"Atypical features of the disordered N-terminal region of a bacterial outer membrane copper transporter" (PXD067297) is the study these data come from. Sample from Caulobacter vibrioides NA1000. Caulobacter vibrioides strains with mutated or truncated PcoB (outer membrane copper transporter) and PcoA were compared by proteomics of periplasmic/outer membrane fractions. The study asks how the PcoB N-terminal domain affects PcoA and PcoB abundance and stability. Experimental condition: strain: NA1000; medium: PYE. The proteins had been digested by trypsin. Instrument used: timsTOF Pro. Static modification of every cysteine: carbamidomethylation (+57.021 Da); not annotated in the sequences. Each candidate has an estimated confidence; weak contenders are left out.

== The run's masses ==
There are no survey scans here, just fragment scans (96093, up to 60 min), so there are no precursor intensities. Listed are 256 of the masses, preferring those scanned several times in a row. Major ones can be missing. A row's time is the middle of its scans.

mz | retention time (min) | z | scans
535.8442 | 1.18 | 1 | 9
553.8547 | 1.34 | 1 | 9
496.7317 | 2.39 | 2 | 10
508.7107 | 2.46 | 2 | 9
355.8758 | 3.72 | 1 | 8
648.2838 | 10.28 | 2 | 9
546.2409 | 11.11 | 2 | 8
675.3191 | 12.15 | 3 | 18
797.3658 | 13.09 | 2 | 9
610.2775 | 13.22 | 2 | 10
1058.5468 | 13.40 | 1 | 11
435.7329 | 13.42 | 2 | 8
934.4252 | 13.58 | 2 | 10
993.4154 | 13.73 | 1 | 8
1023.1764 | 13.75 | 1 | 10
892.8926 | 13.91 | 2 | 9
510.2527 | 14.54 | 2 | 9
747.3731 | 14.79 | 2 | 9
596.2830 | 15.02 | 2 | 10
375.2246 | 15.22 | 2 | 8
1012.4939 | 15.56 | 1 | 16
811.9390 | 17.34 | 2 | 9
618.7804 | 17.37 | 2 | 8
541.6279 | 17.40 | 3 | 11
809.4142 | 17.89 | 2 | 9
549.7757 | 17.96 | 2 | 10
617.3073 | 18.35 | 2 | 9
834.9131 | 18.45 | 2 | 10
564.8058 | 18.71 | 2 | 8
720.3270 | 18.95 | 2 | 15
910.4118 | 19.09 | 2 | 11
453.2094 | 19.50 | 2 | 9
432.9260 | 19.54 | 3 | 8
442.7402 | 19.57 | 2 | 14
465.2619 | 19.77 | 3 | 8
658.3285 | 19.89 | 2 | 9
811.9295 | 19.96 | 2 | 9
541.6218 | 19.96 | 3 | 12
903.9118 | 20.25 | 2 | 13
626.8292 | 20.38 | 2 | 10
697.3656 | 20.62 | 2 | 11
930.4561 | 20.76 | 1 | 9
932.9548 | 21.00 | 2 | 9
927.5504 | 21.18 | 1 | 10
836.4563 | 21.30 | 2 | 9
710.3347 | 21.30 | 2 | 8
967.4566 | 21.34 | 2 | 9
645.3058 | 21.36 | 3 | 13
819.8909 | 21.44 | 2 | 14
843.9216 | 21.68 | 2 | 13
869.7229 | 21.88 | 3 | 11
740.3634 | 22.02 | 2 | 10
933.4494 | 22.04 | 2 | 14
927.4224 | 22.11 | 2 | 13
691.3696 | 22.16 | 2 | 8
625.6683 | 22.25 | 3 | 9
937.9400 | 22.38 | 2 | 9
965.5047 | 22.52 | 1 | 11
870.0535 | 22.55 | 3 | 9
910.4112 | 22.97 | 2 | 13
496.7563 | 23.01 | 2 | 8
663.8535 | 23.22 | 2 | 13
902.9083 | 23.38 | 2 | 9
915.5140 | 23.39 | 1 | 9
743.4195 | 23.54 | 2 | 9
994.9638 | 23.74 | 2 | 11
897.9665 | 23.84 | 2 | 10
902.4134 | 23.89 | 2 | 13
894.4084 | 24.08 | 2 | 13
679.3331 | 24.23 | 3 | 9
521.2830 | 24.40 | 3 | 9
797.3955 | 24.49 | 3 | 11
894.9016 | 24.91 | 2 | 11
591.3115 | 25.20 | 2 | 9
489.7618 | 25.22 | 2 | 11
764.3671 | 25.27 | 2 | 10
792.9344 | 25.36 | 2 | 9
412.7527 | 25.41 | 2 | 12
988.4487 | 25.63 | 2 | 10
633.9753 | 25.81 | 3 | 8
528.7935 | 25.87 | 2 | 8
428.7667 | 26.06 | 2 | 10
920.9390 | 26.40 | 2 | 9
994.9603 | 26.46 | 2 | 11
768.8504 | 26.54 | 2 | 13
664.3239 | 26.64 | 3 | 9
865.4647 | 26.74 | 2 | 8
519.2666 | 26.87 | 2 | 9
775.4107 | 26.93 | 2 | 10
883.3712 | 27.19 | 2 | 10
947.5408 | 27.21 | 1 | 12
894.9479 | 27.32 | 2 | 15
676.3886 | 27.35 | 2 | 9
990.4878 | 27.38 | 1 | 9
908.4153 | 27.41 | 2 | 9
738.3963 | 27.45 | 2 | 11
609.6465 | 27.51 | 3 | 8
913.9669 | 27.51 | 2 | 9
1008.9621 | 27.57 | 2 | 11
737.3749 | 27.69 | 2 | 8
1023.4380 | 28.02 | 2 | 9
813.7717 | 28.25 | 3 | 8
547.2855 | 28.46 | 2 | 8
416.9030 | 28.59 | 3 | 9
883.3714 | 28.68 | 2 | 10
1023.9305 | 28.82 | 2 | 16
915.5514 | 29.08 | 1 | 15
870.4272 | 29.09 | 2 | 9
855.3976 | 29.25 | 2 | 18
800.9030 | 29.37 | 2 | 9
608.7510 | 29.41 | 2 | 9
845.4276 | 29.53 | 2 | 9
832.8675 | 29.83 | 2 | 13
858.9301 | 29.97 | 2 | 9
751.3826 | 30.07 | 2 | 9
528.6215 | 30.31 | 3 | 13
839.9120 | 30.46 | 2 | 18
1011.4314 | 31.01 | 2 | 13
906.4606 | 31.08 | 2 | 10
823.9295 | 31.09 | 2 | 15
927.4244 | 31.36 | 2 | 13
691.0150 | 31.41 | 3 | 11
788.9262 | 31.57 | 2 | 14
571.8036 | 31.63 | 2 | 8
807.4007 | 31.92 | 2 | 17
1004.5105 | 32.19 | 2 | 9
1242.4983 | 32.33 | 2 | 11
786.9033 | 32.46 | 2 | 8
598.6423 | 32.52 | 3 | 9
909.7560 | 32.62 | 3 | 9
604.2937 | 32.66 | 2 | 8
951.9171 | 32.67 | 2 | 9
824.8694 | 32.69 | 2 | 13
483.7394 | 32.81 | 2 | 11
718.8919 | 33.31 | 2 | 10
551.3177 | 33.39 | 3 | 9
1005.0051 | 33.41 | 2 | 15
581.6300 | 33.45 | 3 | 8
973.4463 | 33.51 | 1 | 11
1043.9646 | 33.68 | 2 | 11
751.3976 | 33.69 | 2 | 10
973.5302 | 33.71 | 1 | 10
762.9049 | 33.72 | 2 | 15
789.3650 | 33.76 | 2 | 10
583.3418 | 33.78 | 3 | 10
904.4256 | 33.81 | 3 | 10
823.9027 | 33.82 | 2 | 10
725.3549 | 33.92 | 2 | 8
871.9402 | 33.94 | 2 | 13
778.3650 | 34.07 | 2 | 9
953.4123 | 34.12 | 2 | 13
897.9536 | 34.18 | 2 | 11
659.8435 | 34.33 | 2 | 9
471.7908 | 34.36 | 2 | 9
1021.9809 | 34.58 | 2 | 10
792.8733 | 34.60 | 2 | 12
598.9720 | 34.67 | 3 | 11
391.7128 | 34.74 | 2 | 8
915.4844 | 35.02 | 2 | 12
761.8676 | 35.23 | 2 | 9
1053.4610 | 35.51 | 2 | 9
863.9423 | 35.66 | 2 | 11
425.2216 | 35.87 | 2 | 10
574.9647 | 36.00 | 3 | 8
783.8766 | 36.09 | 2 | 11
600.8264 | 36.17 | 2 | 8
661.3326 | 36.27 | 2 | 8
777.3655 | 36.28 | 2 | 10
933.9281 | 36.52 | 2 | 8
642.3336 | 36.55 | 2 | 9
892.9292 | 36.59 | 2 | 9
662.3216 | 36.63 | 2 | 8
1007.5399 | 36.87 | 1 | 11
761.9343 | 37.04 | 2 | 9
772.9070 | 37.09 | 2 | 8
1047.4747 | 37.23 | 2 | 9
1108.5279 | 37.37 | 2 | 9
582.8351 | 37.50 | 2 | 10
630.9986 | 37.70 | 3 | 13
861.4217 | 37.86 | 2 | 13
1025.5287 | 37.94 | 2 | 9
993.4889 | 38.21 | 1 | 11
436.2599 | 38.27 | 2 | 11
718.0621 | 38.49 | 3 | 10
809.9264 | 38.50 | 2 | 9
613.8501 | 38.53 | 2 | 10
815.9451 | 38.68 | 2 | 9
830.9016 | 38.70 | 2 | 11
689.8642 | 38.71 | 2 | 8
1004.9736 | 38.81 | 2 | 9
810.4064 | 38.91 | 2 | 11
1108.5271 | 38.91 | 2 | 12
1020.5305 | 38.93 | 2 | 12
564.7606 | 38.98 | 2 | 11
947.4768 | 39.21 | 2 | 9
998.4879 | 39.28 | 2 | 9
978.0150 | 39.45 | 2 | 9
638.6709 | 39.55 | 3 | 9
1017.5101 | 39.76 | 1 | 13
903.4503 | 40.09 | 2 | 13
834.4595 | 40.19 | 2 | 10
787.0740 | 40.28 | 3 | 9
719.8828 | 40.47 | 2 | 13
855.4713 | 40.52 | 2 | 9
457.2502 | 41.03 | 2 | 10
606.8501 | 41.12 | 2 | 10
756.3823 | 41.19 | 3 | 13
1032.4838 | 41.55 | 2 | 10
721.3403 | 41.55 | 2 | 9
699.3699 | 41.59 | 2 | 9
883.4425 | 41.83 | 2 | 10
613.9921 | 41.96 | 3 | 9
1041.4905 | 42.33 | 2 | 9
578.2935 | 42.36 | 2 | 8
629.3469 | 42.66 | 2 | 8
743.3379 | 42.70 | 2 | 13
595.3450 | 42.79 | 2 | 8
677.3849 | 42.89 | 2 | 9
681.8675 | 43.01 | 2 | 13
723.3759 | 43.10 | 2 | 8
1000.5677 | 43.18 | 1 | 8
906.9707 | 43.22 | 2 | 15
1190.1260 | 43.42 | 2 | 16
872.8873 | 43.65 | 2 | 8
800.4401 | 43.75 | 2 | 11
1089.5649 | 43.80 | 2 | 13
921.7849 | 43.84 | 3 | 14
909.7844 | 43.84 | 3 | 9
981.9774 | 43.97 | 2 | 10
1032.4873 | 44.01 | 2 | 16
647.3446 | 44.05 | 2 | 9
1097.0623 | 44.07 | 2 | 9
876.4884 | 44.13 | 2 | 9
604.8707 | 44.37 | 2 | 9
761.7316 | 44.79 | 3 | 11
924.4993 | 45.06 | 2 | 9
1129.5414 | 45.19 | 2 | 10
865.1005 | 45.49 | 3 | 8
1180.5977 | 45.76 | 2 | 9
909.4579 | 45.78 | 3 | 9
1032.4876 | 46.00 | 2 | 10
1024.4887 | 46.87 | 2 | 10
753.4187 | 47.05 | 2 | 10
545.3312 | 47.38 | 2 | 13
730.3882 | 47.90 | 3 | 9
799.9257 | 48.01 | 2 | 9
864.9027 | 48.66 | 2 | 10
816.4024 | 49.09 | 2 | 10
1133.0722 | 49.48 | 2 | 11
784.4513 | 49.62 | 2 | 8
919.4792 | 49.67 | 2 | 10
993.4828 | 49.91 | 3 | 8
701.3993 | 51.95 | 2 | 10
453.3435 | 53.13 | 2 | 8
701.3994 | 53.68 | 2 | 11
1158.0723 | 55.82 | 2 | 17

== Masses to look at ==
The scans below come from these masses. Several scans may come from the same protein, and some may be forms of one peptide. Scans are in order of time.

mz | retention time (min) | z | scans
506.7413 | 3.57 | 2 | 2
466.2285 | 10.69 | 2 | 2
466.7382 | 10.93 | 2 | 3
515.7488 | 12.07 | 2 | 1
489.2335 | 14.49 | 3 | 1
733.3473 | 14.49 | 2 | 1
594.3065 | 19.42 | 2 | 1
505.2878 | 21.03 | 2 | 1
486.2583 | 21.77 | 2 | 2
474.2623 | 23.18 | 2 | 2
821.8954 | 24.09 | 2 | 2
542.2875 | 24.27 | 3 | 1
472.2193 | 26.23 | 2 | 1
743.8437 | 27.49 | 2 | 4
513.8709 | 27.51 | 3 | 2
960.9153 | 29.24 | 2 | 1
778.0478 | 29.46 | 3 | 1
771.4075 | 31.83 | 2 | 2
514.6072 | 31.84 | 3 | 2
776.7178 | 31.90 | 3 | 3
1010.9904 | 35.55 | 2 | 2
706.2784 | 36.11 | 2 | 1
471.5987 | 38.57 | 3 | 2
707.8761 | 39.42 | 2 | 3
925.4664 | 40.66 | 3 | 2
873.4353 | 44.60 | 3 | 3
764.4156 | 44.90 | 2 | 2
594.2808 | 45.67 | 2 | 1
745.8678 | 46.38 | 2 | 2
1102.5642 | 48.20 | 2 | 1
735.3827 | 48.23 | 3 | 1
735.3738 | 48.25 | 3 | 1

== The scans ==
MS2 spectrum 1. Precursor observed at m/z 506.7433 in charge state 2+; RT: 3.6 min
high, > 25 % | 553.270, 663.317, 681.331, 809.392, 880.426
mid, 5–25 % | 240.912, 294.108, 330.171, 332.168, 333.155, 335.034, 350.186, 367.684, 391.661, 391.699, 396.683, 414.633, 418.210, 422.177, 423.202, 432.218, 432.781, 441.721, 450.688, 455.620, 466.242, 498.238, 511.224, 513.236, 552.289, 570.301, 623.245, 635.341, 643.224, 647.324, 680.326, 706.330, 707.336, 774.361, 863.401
Fragment assignments: 466.242 -> b5; 553.270 -> b6 +S; 681.331 -> b7 +Q; 809.392 -> b8 +Q; 880.426 -> b9 +A; 663.317 -> b7-H2O; 332.168 -> b7-H2O^2; 396.683 -> b8-NH3^2; 863.401 -> b9-NH3; 498.238 -> precursor-NH3^2
Peptide: AVHTGSQQAN, probability 95%
Protein: TonB-dependent receptor (CCNA_03023, A0A0H3CAJ6)

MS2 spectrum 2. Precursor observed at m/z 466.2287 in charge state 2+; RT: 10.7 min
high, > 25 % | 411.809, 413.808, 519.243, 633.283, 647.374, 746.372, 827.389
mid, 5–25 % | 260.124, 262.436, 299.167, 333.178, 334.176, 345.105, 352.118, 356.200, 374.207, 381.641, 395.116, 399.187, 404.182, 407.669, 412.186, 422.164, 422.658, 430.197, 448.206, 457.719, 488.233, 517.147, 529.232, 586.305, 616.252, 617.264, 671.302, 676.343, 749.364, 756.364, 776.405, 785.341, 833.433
Fragment assignments: 333.178 -> y3 +EGK; 448.206 -> y4 +D; 519.243 -> y5 +A; 260.124 -> y5^2; 633.283 -> y6 +N; 746.372 -> y7 +L; 299.167 -> b3 +NAL; 785.341 -> b8; 430.197 -> y4-H2O; 616.252 -> y6-NH3; 457.719 -> precursor-NH3^2
Peptide: NALNADEGK, probability 99%
Protein: Carboxy-terminal processing protease (CCNA_03548, A0A0H3CF90)

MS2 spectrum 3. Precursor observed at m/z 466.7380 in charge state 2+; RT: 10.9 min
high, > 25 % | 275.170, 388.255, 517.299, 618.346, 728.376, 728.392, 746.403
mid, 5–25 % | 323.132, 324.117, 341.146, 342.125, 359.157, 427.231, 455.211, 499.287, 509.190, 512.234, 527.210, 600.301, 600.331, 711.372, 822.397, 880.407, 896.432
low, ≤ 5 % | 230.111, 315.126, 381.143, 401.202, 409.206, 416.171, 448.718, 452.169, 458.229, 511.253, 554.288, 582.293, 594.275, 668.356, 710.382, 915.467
Fragment assignments: 275.170 -> y3 +GAK; 388.255 -> y4 +I; 517.299 -> y5 +E; 618.346 -> y6 +T; 746.403 -> y7 +Q; 315.126 -> b3 +GEQ; 499.287 -> y5-H2O; 600.331 -> y6-H2O; 728.392 -> y7-H2O; 527.210 -> b5-H2O; 458.229 -> precursor-NH3^2; 230.111 -> internal-QT; 341.146 -> internal-EQT-H2O; 359.157 -> internal-EQT; 401.202 -> internal-TEIG
Peptide: GEQTEIGAK, probability 99%
Protein: TonB-dependent receptor (CCNA_03023, A0A0H3CAJ6)

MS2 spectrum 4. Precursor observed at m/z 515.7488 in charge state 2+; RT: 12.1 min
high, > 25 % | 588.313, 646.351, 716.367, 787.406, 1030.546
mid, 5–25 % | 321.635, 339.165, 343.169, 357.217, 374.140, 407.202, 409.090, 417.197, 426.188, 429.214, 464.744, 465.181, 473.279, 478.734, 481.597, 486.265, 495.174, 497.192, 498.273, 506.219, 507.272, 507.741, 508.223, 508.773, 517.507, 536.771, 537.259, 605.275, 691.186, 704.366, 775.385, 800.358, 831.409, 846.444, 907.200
Fragment assignments: 473.279 -> y4; 588.313 -> y5 +D; 716.367 -> y6 +Q; 787.406 -> y7 +A; 343.169 -> y3-NH3
Peptide: DQAQDIANR, probability 99%
Protein: Carboxy-terminal processing protease (CCNA_03548, A0A0H3CF90)

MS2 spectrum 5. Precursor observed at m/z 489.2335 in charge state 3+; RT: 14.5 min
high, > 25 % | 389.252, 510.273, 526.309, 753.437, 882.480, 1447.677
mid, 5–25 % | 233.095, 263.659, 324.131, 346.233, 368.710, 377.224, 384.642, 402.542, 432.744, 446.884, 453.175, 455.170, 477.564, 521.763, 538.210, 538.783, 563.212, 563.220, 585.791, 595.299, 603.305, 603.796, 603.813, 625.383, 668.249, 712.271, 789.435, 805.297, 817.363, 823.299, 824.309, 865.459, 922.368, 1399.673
Fragment assignments: 389.252 -> y3 +LTR; 526.309 -> y4 +H; 263.659 -> y4^2; 625.383 -> y5 +V; 753.437 -> y6 +Q; 377.224 -> y6^2; 882.480 -> y7 +E; 510.273 -> y8^2 +H; 538.783 -> y9^2 +G; 603.305 -> y10^2 +E; 402.542 -> y10^3; 368.710 -> y6-NH3^2; 865.459 -> y7-NH3; 432.744 -> y7-H2O^2; 823.299 -> b7-H2O; 922.368 -> b8-H2O; 233.095 -> a2; 324.131 -> internal-EGH; 453.175 -> internal-EGHE; 455.170 -> internal-MEGH
Peptide: EMEGHEQVHLTR, probability 99%
Protein: 3-demethoxyubiquinol 3-hydroxylase (coq7, A0A0H3C8N7)

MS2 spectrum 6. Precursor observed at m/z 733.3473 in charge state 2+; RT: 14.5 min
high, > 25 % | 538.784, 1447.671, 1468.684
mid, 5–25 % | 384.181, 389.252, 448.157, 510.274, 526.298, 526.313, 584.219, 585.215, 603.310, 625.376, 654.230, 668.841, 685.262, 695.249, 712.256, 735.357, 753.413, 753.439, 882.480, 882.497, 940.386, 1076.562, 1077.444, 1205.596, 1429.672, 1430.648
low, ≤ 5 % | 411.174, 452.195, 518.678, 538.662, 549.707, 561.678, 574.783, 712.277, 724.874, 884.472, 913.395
Same neutral mass as scan 5, in a different charge state and at about the same time. The peaks in common include that scan's y3, y4, y5, y6, y7, y8^2, y9^2 and y10^2.
Fragment assignments: 389.252 -> y3 +LTR; 526.313 -> y4 +H; 625.376 -> y5 +V; 753.439 -> y6 +Q; 882.480 -> y7 +E; 510.274 -> y8^2 +H; 1076.562 -> y9 +G; 538.784 -> y9^2; 1205.596 -> y10 +E; 603.310 -> y10^2; 584.219 -> b5; 940.386 -> b8 +EQV; 1077.444 -> b9 +H; 695.249 -> b6-H2O
Peptide: EMEGHEQVHLTR, probability 99%
Protein: 3-demethoxyubiquinol 3-hydroxylase (coq7, A0A0H3C8N7)

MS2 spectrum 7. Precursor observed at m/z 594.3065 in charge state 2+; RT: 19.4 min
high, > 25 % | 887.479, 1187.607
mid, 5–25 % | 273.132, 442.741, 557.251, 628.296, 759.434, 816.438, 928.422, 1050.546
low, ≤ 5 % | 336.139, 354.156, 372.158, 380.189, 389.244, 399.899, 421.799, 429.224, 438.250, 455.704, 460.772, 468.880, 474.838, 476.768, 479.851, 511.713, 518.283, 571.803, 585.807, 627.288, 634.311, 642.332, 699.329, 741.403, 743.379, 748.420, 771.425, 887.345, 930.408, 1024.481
Fragment assignments: 389.244 -> y3 +ELK; 518.283 -> y4 +E; 759.434 -> y6 +QI; 816.438 -> y7 +G; 887.479 -> y8 +A; 1050.546 -> y9 +Y; 557.251 -> b5; 928.422 -> b8 +IEE; 741.403 -> y6-H2O; 354.156 -> b3-H2O; 455.704 -> b8-H2O^2; 1024.481 -> b9-NH3; 273.132 -> a2; 1187.607 -> precursor
Peptide: HYAGQIEELK, probability 99%
Protein: 3-demethoxyubiquinol 3-hydroxylase (coq7, A0A0H3C8N7)

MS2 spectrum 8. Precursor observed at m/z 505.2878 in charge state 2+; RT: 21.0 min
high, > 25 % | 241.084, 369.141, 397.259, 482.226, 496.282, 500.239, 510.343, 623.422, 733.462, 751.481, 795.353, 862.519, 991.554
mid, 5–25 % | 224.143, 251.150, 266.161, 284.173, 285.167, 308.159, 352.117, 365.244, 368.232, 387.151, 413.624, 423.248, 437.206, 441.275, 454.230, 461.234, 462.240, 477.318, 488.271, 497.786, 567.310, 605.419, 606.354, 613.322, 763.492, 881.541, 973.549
Fragment assignments: 284.173 -> y2 +HK; 397.259 -> y3 +L; 510.343 -> y4 +L; 623.422 -> y5 +L; 751.481 -> y6 +Q; 387.151 -> b3 +EEQ; 500.239 -> b4 +L; 613.322 -> b5 +L; 266.161 -> y2-H2O; 862.519 -> y7-H2O; 241.084 -> b2-H2O; 369.141 -> b3-H2O; 482.226 -> b4-H2O; 496.282 -> precursor-H2O^2; 251.150 -> internal-LH; 477.318 -> internal-LLLH
Peptide: EEQLLLHK, probability 99%
Protein: Uncharacterized protein (CCNA_00318, A0A0H3C499)

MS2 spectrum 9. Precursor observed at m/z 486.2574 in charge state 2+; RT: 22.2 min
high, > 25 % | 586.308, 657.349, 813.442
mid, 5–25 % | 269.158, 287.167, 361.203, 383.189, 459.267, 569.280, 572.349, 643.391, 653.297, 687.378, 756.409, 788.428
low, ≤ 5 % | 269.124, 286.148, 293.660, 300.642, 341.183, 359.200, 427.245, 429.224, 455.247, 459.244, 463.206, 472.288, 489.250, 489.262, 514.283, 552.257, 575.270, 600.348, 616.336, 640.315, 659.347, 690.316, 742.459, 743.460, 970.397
Fragment assignments: 361.203 -> y2 +WR; 489.262 -> y3 +Q; 586.308 -> y4 +P; 293.660 -> y4^2; 657.349 -> y5 +A; 756.409 -> y6 +V; 813.442 -> y7 +G; 569.280 -> y4-NH3; 640.315 -> y5-NH3
Peptide: GTGVAPQWR, probability 99%
Protein: Uncharacterized protein (CCNA_00318, A0A0H3C499)

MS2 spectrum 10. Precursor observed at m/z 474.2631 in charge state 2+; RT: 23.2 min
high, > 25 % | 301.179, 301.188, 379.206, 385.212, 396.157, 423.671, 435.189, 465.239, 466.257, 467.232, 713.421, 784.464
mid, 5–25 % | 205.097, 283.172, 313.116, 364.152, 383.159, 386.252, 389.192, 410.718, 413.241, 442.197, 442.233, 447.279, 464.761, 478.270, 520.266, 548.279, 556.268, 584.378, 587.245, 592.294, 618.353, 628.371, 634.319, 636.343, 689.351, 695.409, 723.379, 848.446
Fragment assignments: 301.188 -> y3 +PGK; 584.378 -> y6 +ALV; 713.421 -> y7 +E; 784.464 -> y8 +A; 364.152 -> b3 +YAE; 435.189 -> b4 +A; 548.279 -> b5 +L; 695.409 -> y7-H2O; 385.212 -> internal-AEAL; 413.241 -> internal-EALV
Peptide: YAEALVPGK, probability 99%
Protein: TonB-dependent receptor (CCNA_03023, A0A0H3CAJ6)

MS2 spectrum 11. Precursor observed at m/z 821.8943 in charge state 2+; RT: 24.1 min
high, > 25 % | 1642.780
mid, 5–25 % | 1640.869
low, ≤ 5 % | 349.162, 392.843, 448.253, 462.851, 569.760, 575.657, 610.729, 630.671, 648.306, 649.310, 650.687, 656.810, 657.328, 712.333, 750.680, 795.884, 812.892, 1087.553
Fragment assignments: 656.810 -> y11^2; 648.306 -> y11-NH3^2; 712.333 -> y12-NH3^2; 812.892 -> precursor-H2O^2; 1642.780 -> precursor
Peptide: TTQPAEYFEASSRR, probability 60%
Protein: TonB-dependent receptor (CCNA_03023, A0A0H3CAJ6), if the peptide is right

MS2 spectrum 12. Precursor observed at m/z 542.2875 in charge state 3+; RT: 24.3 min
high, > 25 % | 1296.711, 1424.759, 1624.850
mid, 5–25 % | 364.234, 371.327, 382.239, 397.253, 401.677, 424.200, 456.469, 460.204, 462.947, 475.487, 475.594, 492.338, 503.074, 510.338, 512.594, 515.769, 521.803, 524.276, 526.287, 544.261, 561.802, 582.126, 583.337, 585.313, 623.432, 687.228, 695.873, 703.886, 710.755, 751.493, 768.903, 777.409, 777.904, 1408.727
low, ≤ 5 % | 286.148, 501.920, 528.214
Against scan 8, the neutral mass is about 615.28 Da heavier. Recurring here: that scan's y3, y4, y5 and y6.
Fragment assignments: 397.253 -> y3 +LHK; 510.338 -> y4 +L; 623.432 -> y5 +L; 751.493 -> y6 +Q; 583.337 -> y9^2 +REE; 1296.711 -> y10 +M; 1424.759 -> y11 +Q; 475.594 -> y11^3; 777.409 -> y12^2 +E; 703.886 -> y11-H2O^2; 768.903 -> y12-NH3^2; 1624.850 -> precursor; 286.148 -> internal-RE; 364.234 -> internal-LLH; 777.904 -> y12^2 M+1
Peptide: AEQMREEQLLLHK, probability 99%
Protein: Uncharacterized protein (CCNA_00318, A0A0H3C499)

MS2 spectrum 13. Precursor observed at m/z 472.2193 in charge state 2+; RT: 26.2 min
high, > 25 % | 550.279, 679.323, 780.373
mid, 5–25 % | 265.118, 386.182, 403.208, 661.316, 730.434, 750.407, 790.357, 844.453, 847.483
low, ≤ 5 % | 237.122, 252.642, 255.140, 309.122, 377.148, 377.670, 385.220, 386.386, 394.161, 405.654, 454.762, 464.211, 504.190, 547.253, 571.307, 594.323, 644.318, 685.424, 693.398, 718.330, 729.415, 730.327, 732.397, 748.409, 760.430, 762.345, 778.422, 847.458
Fragment assignments: 403.208 -> y3 +MPR; 550.279 -> y4 +F; 679.323 -> y5 +E; 780.373 -> y6 +T; 265.118 -> b2 +YT; 394.161 -> b3 +E; 386.182 -> y3-NH3; 661.316 -> y5-H2O; 237.122 -> a2
Peptide: YTEFMPR, probability 99%
Protein: Uncharacterized protein (CCNA_00318, A0A0H3C499)

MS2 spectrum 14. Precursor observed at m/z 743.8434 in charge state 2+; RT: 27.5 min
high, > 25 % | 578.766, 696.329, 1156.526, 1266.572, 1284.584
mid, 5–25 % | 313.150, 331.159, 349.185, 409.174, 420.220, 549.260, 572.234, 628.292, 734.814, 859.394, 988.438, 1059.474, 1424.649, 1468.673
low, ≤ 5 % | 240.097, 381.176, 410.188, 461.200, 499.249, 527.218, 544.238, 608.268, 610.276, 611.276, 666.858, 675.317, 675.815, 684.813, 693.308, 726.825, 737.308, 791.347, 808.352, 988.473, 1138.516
Fragment assignments: 349.185 -> y3 +SSR; 420.220 -> y4 +A; 549.260 -> y5 +E; 696.329 -> y6 +F; 859.394 -> y7 +Y; 988.438 -> y8 +E; 1059.474 -> y9 +A; 1156.526 -> y10 +P; 578.766 -> y10^2; 1284.584 -> y11 +Q; 331.159 -> b3 +TTQ; 499.249 -> b5 +PA; 628.292 -> b6 +E; 791.347 -> b7 +Y; 1138.516 -> b10 +FEA; 1266.572 -> y11-H2O; 684.813 -> y12-NH3^2; 313.150 -> b3-H2O; 610.276 -> b6-H2O; 611.276 -> b6-NH3; 461.200 -> internal-PAEY; 608.268 -> internal-PAEYF; 737.308 -> internal-PAEYFE
Peptide: TTQPAEYFEASSR, probability 99%
Protein: TonB-dependent receptor (CCNA_03023, A0A0H3CAJ6)

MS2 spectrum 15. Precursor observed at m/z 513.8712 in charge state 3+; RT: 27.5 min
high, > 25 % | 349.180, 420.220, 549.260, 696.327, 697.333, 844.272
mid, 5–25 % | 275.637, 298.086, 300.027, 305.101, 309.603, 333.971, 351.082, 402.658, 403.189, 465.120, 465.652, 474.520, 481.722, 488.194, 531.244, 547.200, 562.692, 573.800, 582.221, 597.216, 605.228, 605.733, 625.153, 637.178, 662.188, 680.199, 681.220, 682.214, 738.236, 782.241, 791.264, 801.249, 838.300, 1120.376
Fragment assignments: 349.180 -> y3 +SSR; 420.220 -> y4 +A; 549.260 -> y5 +E; 696.327 -> y6 +F; 605.228 -> y10^2; 844.272 -> b7; 1120.376 -> b9 +FE; 403.189 -> y4-NH3; 531.244 -> y5-H2O; 605.733 -> y10^2 M+1
Peptide: TTQPAEYFEASSR plus an iron(III) ion in place of three protons (+52.911 Da), site not determined, probability 40%
Protein: TonB-dependent receptor (CCNA_03023, A0A0H3CAJ6), if the peptide is right

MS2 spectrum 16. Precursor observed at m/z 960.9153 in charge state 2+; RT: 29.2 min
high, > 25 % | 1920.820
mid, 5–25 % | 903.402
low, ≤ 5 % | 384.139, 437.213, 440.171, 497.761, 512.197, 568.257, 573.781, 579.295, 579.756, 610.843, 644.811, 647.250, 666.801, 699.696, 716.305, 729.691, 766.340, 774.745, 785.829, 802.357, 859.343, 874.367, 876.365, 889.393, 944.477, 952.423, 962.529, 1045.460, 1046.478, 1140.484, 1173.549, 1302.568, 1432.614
Fragment assignments: 437.213 -> y3 +FDR; 766.340 -> y6 +EAE; 903.402 -> y7 +H; 1045.460 -> y9 +AA; 1173.549 -> y10 +Q; 1302.568 -> y11 +E; 716.305 -> y12^2 +E; 802.357 -> y14^2 +TA; 876.365 -> b7; 859.343 -> b7-NH3; 1920.820 -> precursor
Peptide: WMTAEEQAAHEAEFDR, probability 90%
Protein: Uncharacterized protein (CCNA_00318, A0A0H3C499)

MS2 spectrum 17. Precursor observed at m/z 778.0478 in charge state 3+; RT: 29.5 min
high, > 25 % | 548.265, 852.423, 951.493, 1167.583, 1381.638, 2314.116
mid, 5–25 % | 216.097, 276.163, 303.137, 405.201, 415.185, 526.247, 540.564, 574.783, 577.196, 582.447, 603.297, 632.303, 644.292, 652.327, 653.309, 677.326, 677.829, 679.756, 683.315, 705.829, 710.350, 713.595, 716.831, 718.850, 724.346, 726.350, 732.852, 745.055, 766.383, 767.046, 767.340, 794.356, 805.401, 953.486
Fragment assignments: 276.163 -> y2 +TR; 852.423 -> y7; 951.493 -> y8 +V; 405.201 -> b8^2; 548.265 -> b11^2 +ANT; 1381.638 -> b14 +ANT; 574.783 -> b12-H2O^2
Peptide: AVHTGSQQANTANTVSLDAW[Trp->Kynurenin]TR, probability 35%
Protein: TonB-dependent receptor (CCNA_03023, A0A0H3CAJ6), if the peptide is right

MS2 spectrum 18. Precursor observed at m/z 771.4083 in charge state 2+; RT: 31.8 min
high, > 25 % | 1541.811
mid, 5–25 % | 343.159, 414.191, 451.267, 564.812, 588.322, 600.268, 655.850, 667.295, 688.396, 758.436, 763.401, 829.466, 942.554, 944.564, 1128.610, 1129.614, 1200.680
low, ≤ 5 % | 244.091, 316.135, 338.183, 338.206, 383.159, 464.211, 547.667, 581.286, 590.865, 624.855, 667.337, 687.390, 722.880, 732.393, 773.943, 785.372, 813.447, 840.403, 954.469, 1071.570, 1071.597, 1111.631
Fragment assignments: 338.183 -> y2 +YR; 451.267 -> y3 +I; 588.322 -> y4 +H; 687.390 -> y5 +V; 758.436 -> y6 +A; 829.466 -> y7 +A; 942.554 -> y8 +L; 1071.597 -> y9 +E; 1128.610 -> y10 +G; 564.812 -> y10^2; 343.159 -> b3 +VDQ; 414.191 -> b4 +A; 600.268 -> b6 +GE; 655.850 -> y12-NH3^2; 1541.811 -> precursor
Peptide: VDQAGELAAVHIYR, probability 99%
Protein: 3-demethoxyubiquinol 3-hydroxylase (coq7, A0A0H3C8N7)

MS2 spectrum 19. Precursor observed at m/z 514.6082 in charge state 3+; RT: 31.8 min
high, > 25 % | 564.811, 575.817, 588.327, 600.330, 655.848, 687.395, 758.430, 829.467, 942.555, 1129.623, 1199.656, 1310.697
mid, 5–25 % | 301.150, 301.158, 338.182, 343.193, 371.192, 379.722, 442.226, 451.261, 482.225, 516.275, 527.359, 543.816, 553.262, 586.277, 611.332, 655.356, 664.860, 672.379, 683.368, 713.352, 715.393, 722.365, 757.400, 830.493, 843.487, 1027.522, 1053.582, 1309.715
Same neutral mass as scan 18, at another charge and at about the same time. The peaks in common include that scan's y2, y3, y4, y5, y6, y7, y8 and y10^2.
Fragment assignments: 338.182 -> y2 +YR; 451.261 -> y3 +I; 588.327 -> y4 +H; 687.395 -> y5 +V; 758.430 -> y6 +A; 379.722 -> y6^2; 829.467 -> y7 +A; 942.555 -> y8 +L; 564.811 -> y10^2 +GE; 1199.656 -> y11 +A; 600.330 -> y11^2; 713.352 -> b7; 1053.582 -> y9-H2O; 1309.715 -> y12-H2O; 1310.697 -> y12-NH3; 655.356 -> y12-H2O^2; 655.848 -> y12-NH3^2; 371.192 -> internal-AGEL
Peptide: VDQAGELAAVHIYR, probability 99%
Protein: 3-demethoxyubiquinol 3-hydroxylase (coq7, A0A0H3C8N7)

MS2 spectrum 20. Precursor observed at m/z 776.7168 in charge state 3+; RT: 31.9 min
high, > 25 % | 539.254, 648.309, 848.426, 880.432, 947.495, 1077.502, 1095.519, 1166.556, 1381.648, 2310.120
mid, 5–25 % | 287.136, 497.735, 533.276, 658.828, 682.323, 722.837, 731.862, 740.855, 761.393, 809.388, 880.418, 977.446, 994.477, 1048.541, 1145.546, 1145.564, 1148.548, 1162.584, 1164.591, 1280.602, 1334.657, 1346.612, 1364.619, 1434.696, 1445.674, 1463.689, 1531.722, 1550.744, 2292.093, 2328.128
Fragment assignments: 533.276 -> y4; 648.309 -> y5 +D; 761.393 -> y6 +L; 848.426 -> y7 +S; 947.495 -> y8 +V; 1048.541 -> y9 +T; 1162.584 -> y10 +N; 1334.657 -> y12 +TA; 809.388 -> b8; 880.432 -> b9 +A; 994.477 -> b10 +N; 497.735 -> b10^2; 1095.519 -> b11 +T; 1166.556 -> b12 +A; 1280.602 -> b13 +N; 1381.648 -> b14 +T; 740.855 -> b15^2 +V; 1077.502 -> b21^2; 1145.564 -> y10-NH3; 658.828 -> y12-H2O^2; 977.446 -> b10-NH3; 539.254 -> b11-H2O^2; 1148.548 -> b12-H2O; 1364.619 -> b14-NH3; 682.323 -> b14-H2O^2; 1463.689 -> b15-NH3; 731.862 -> b15-H2O^2; 2328.128 -> precursor; 287.136 -> internal-ANT
Peptide: AVHTGSQQANTANTVSLDAWTR, probability 99%
Protein: TonB-dependent receptor (CCNA_03023, A0A0H3CAJ6)

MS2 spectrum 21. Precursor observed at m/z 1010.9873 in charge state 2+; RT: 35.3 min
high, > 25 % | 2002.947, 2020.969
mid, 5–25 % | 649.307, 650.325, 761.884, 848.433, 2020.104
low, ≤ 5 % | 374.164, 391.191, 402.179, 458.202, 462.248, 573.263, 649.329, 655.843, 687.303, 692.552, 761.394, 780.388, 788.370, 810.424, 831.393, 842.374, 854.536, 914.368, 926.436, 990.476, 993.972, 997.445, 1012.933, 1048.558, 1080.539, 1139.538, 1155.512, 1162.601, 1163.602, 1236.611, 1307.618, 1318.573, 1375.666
Against scan 20, this peptide measures about 307.17 Da lighter. Shared peaks include that scan's y6, y7, y9 and y10. Shifted by that mass: that scan's b9 to 573.263 (b6 here), b10 to 687.303 (b7 here).
Fragment assignments: 462.248 -> y3 +WTR; 761.394 -> y6 +LDA; 848.433 -> y7 +S; 1048.558 -> y9 +TV; 1162.601 -> y10 +N; 374.164 -> b4; 573.263 -> b6 +QA; 687.303 -> b7 +N; 831.393 -> y7-NH3; 842.374 -> b9-NH3; 2020.969 -> precursor; 1163.602 -> y10 M+1
Peptide: TGSQQANTANTVSLDAWTR, probability 90%
Protein: TonB-dependent receptor (CCNA_03023, A0A0H3CAJ6)

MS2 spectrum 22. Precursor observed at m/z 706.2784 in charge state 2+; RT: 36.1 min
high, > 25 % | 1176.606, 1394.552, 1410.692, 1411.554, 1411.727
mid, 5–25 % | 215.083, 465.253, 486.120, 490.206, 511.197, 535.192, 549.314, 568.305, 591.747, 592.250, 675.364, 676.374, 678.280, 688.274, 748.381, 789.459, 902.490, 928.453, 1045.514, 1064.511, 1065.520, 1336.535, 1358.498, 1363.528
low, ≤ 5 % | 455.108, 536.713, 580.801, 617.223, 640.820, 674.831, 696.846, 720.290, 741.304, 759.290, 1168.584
Fragment assignments: no ion series assigned
Peptide: unidentified

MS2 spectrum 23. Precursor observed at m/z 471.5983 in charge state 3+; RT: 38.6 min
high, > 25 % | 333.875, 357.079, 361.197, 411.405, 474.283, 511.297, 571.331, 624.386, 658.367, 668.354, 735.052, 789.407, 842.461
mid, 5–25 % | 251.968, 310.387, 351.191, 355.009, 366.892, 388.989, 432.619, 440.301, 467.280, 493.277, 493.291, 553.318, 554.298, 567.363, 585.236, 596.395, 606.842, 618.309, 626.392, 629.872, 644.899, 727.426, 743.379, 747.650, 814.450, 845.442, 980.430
Fragment assignments: 361.197 -> y2 +WR; 474.283 -> y3 +I; 571.331 -> y4 +P; 658.367 -> y5 +S; 789.407 -> y6 +M; 511.297 -> b5; 624.386 -> b6 +L; 842.461 -> b8 +MS; 554.298 -> y4-NH3; 493.277 -> y8-H2O^2; 493.291 -> b5-H2O
Peptide: GVRPTLMSPIWR, probability 99%
Protein: 3-demethoxyubiquinol 3-hydroxylase (coq7, A0A0H3C8N7)

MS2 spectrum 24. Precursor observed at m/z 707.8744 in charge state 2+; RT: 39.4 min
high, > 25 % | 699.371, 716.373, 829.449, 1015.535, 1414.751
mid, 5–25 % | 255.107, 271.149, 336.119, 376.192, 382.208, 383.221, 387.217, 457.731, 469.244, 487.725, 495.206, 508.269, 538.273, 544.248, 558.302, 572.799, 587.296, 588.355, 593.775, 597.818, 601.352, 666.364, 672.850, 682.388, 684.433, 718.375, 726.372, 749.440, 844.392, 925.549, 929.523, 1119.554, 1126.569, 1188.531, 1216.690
Fragment assignments: 601.352 -> y5; 716.373 -> y6 +D; 829.449 -> y7 +L; 1015.535 -> y8 +W; 508.269 -> y8^2; 699.371 -> b7; 1126.569 -> b11; 271.149 -> y2-H2O; 382.208 -> b5-H2O; 1414.751 -> precursor
Peptide: LGGATWLDAQINR, probability 85%
Protein: TonB-dependent receptor (CCNA_03023, A0A0H3CAJ6)

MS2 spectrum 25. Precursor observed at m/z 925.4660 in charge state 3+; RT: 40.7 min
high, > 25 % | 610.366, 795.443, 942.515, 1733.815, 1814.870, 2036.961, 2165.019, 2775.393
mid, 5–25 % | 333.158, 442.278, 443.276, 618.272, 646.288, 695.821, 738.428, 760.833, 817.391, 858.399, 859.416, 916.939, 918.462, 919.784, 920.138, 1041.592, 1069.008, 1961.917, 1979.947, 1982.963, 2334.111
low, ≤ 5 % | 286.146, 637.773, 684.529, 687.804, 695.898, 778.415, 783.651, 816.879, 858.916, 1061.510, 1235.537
Fragment assignments: 442.278 -> y4; 610.366 -> y6 +PA; 738.428 -> y7 +Q; 795.443 -> y8 +G; 942.515 -> y9 +F; 1041.592 -> y10 +V; 646.288 -> b12^2; 695.821 -> b13^2 +V; 816.879 -> b15^2 +EL; 1733.815 -> b16 +T; 916.939 -> b17^2 +V; 1979.947 -> b18 +F; 2036.961 -> b19 +G; 2165.019 -> b20 +Q; 778.415 -> y8-NH3; 637.773 -> b12-NH3^2; 858.399 -> b16-H2O^2; 1814.870 -> b17-H2O; 1961.917 -> b18-H2O; 919.784 -> precursor-NH3^3; 333.158 -> internal-FGQ
Peptide: RYTAGGEQENQGVELTVFGQPAPGLR, probability 90%
Protein: TonB-dependent receptor (CCNA_03023, A0A0H3CAJ6)

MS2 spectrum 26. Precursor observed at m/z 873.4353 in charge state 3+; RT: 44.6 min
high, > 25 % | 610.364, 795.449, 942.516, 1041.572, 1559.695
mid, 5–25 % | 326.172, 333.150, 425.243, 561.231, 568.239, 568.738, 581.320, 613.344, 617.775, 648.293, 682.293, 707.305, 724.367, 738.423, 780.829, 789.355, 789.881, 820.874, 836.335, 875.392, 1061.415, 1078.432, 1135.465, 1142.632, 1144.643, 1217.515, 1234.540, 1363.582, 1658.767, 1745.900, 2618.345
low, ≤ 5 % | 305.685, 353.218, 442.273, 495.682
Relative to scan 25, this peptide measures about 156.09 Da lighter. Shared peaks include scan 25's y4, y6, y7, y8, y9 and y10.
Fragment assignments: 442.273 -> y4; 610.364 -> y6 +PA; 305.685 -> y6^2; 738.423 -> y7 +Q; 795.449 -> y8 +G; 942.516 -> y9 +F; 1041.572 -> y10 +V; 1142.632 -> y11 +T; 707.305 -> b7; 836.335 -> b8 +E; 1078.432 -> b10 +NQ; 1135.465 -> b11 +G; 1234.540 -> b12 +V; 1363.582 -> b13 +E; 425.243 -> y4-NH3; 561.231 -> b6-H2O; 1061.415 -> b10-NH3; 1217.515 -> b12-NH3; 1559.695 -> b15-H2O; 1658.767 -> b16-H2O
Peptide: YTAGGEQENQGVELTVFGQPAPGLR, probability 99%
Protein: TonB-dependent receptor (CCNA_03023, A0A0H3CAJ6)

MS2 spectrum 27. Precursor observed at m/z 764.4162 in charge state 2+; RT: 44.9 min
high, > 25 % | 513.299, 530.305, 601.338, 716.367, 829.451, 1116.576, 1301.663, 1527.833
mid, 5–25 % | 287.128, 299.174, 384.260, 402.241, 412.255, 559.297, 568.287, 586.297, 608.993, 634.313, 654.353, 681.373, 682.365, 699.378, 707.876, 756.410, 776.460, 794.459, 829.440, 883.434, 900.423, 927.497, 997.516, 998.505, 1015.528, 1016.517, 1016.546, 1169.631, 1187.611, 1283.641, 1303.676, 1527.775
Relative to scan 24, the neutral mass is about 113.08 Da heavier. The peaks in common include scan 24's y5, y6, y7 and y8.
Fragment assignments: 402.241 -> y3 +INR; 530.305 -> y4 +Q; 601.338 -> y5 +A; 716.367 -> y6 +D; 829.451 -> y7 +L; 1015.528 -> y8 +W; 1116.576 -> y9 +T; 1187.611 -> y10 +A; 1301.663 -> y12 +GG; 707.876 -> y13^2 +L; 412.255 -> b5; 513.299 -> b6 +T; 699.378 -> b7 +W; 927.497 -> b9 +LD; 997.516 -> y8-H2O; 998.505 -> y8-NH3; 1283.641 -> y12-H2O; 681.373 -> b7-H2O; 794.459 -> b8-H2O; 384.260 -> a5; 1527.833 -> precursor
Peptide: LLGGATWLDAQINR, probability 99%
Protein: TonB-dependent receptor (CCNA_03023, A0A0H3CAJ6)

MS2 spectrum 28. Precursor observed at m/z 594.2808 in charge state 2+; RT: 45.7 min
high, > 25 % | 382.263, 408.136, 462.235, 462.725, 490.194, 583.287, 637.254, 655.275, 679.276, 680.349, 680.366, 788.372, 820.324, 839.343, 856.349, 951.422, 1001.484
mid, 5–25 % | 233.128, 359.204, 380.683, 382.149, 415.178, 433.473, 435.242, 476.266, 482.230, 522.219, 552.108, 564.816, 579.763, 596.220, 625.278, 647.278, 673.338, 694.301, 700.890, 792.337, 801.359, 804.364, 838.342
Fragment assignments: 476.266 -> y5; 680.366 -> y7 +FG; 655.275 -> b6; 856.349 -> b9 +GGS; 490.194 -> b5-H2O; 637.254 -> b6-H2O; 838.342 -> b9-H2O; 951.422 -> b10-H2O
Peptide: YDAGTFGGSISL, probability 75%
Protein: TonB-dependent receptor (CCNA_03023, A0A0H3CAJ6), if the peptide is right

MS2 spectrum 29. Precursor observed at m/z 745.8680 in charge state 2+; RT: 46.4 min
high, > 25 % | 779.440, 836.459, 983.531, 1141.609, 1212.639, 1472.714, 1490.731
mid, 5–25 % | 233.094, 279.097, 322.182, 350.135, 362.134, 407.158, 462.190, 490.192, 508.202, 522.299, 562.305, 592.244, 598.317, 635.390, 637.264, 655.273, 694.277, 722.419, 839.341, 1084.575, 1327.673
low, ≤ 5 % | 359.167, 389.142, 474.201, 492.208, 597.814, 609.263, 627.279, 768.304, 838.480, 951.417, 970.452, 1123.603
Fragment assignments: 322.182 -> y2 +FR; 522.299 -> y4 +SL; 635.390 -> y5 +I; 722.419 -> y6 +S; 779.440 -> y7 +G; 836.459 -> y8 +G; 983.531 -> y9 +F; 1084.575 -> y10 +T; 1141.609 -> y11 +G; 1212.639 -> y12 +A; 1327.673 -> y13 +D; 279.097 -> b2 +YD; 350.135 -> b3 +A; 407.158 -> b4 +G; 508.202 -> b5 +T; 655.273 -> b6 +F; 1123.603 -> y11-H2O; 562.305 -> y11-H2O^2; 597.814 -> y12-H2O^2; 598.317 -> y12-NH3^2; 389.142 -> b4-H2O; 490.192 -> b5-H2O; 637.264 -> b6-H2O; 694.277 -> b7-H2O; 951.417 -> b10-H2O; 627.279 -> a6; 1490.731 -> precursor
Peptide: YDAGTFGGSISLFR, probability 99%
Protein: TonB-dependent receptor (CCNA_03023, A0A0H3CAJ6)

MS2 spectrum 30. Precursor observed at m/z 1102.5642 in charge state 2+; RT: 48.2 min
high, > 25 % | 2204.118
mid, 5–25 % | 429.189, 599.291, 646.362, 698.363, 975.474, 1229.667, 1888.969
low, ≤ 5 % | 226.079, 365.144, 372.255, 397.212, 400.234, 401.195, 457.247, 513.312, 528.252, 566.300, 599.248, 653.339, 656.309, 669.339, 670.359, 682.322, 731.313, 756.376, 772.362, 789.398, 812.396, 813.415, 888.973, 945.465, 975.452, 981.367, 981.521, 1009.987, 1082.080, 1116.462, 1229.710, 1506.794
Fragment assignments: 400.234 -> y4; 513.312 -> y5 +L; 1229.667 -> y12; 1506.794 -> y15 +GGY; 981.521 -> y19^2; 429.189 -> b3 +NQW; 528.252 -> b4 +V; 599.291 -> b5 +A; 698.363 -> b6 +V; 812.396 -> b8 +GG; 975.474 -> b9 +Y; 226.079 -> b2-NH3; 401.195 -> a3; 2204.118 -> precursor
Peptide: NQWVAVGGYPGANYLTLGAPR, probability 90%
Protein: TonB-dependent receptor (CCNA_03023, A0A0H3CAJ6)

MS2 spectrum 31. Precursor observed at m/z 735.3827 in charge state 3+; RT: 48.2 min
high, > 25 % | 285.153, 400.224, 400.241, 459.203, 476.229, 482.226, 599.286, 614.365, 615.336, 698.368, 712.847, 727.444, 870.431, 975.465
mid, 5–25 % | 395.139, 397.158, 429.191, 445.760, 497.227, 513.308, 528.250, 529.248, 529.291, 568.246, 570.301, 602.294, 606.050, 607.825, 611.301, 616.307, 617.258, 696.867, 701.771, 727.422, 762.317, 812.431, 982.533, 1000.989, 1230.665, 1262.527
Same neutral mass as scan 30, at another charge and at about the same time. Recurring here: that scan's b3, b4, b5, b6, b9, y4 and y5.
Fragment assignments: 400.224 -> y4; 513.308 -> y5 +L; 614.365 -> y6 +T; 727.444 -> y7 +L; 445.760 -> y8^2 +Y; 615.336 -> y12^2; 696.867 -> y13^2 +Y; 429.191 -> b3 +NQW; 528.250 -> b4 +V; 599.286 -> b5 +A; 698.368 -> b6 +V; 975.465 -> b9 +GGY; 529.291 -> y10-H2O^2; 285.153 -> internal-AVGG; 616.307 -> internal-PGANYL
Peptide: NQWVAVGGYPGANYLTLGAPR, probability 99%
Protein: TonB-dependent receptor (CCNA_03023, A0A0H3CAJ6)

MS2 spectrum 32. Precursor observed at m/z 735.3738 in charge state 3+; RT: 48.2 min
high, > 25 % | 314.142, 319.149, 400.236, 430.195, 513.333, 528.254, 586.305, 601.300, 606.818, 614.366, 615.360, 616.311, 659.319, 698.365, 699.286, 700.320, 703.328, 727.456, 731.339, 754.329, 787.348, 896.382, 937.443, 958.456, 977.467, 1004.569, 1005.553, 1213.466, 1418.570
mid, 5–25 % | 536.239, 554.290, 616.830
Same neutral mass as scan 30, in a different charge state and at about the same time. Shared peaks include that scan's b4, b6 and y4.
Fragment assignments: 400.236 -> y4; 614.366 -> y6 +TL; 727.456 -> y7 +L; 1004.569 -> y9 +NY; 528.254 -> b4; 698.365 -> b6 +AV; 606.818 -> y12-NH3^2; 958.456 -> b9-NH3; 616.311 -> internal-PGANYL
Peptide: NQWVAVGGYPGANYLTLGAPR, probability 90%
Protein: TonB-dependent receptor (CCNA_03023, A0A0H3CAJ6)

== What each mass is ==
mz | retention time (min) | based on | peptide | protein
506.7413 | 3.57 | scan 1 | AVHTGSQQAN | TonB-dependent receptor (A0A0H3CAJ6)
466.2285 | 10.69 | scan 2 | NALNADEGK | Carboxy-terminal processing protease (A0A0H3CF90)
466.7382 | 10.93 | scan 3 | GEQTEIGAK | TonB-dependent receptor (A0A0H3CAJ6)
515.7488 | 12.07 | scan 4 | DQAQDIANR | Carboxy-terminal processing protease (A0A0H3CF90)
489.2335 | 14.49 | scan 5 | EMEGHEQVHLTR | coq7
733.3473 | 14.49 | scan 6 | EMEGHEQVHLTR | coq7
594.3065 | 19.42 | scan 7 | HYAGQIEELK | coq7
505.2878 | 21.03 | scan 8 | EEQLLLHK | Uncharacterized protein (A0A0H3C499)
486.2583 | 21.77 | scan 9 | GTGVAPQWR | Uncharacterized protein (A0A0H3C499)
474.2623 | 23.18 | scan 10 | YAEALVPGK | TonB-dependent receptor (A0A0H3CAJ6)
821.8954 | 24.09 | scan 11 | TTQPAEYFEASSRR (uncertain) | TonB-dependent receptor (A0A0H3CAJ6), if the peptide is right
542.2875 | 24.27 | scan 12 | AEQMREEQLLLHK | Uncharacterized protein (A0A0H3C499)
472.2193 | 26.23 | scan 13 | YTEFMPR | Uncharacterized protein (A0A0H3C499)
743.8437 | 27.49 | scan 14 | TTQPAEYFEASSR | TonB-dependent receptor (A0A0H3CAJ6)
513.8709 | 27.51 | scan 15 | TTQPAEYFEASSR with an iron(III) ion in place of three protons (+52.911 Da); the site is not settled (only a guess) | TonB-dependent receptor (A0A0H3CAJ6), if the peptide is right
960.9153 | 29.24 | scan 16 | WMTAEEQAAHEAEFDR | Uncharacterized protein (A0A0H3C499)
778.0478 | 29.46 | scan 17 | AVHTGSQQANTANTVSLDAW[Trp->Kynurenin]TR (only a guess) | TonB-dependent receptor (A0A0H3CAJ6), if the peptide is right
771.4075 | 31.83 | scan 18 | VDQAGELAAVHIYR | coq7
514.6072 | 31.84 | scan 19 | VDQAGELAAVHIYR | coq7
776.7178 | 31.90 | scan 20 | AVHTGSQQANTANTVSLDAWTR | TonB-dependent receptor (A0A0H3CAJ6)
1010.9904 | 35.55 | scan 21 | TGSQQANTANTVSLDAWTR | TonB-dependent receptor (A0A0H3CAJ6)
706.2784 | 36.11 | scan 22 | not assigned | -
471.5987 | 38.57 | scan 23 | GVRPTLMSPIWR | coq7
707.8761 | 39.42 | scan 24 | LGGATWLDAQINR | TonB-dependent receptor (A0A0H3CAJ6)
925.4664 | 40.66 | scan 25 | RYTAGGEQENQGVELTVFGQPAPGLR | TonB-dependent receptor (A0A0H3CAJ6)
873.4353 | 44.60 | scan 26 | YTAGGEQENQGVELTVFGQPAPGLR | TonB-dependent receptor (A0A0H3CAJ6)
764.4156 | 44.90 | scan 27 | LLGGATWLDAQINR | TonB-dependent receptor (A0A0H3CAJ6)
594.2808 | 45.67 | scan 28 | YDAGTFGGSISL (uncertain) | TonB-dependent receptor (A0A0H3CAJ6), if the peptide is right
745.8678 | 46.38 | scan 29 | YDAGTFGGSISLFR | TonB-dependent receptor (A0A0H3CAJ6)
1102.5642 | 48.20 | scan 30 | NQWVAVGGYPGANYLTLGAPR | TonB-dependent receptor (A0A0H3CAJ6)
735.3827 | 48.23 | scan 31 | NQWVAVGGYPGANYLTLGAPR | TonB-dependent receptor (A0A0H3CAJ6)
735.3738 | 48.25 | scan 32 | NQWVAVGGYPGANYLTLGAPR | TonB-dependent receptor (A0A0H3CAJ6)

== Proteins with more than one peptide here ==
- Scans 1, 3, 10, 14, 20, 21, 24, 25, 26, 27, 29, 30, 31 and 32: 12 peptides of TonB-dependent receptor (CCNA_03023, A0A0H3CAJ6). These scans cover residues 496-504, 527-602, 641-662 and 691-711 of its 721 residues. Scans 11, 15, 17 and 28 may belong here too.
- Scans 2 and 4: 2 peptides of Carboxy-terminal processing protease (CCNA_03548, A0A0H3CF90). These scans cover residues 367-375 and 385-393 of its 464 residues.
- Scans 5, 6, 7, 18, 19 and 23: 4 peptides of 3-demethoxyubiquinol 3-hydroxylase (coq7, A0A0H3C8N7). These scans cover residues 24-37, 58-69, 78-89 and 121-130 of its 186 residues.
- Scans 8, 9, 12, 13 and 16: 5 peptides of Uncharacterized protein (CCNA_00318, A0A0H3C499). These scans cover residues 42-50, 86-101, 104-116 and 265-271 of its 319 residues.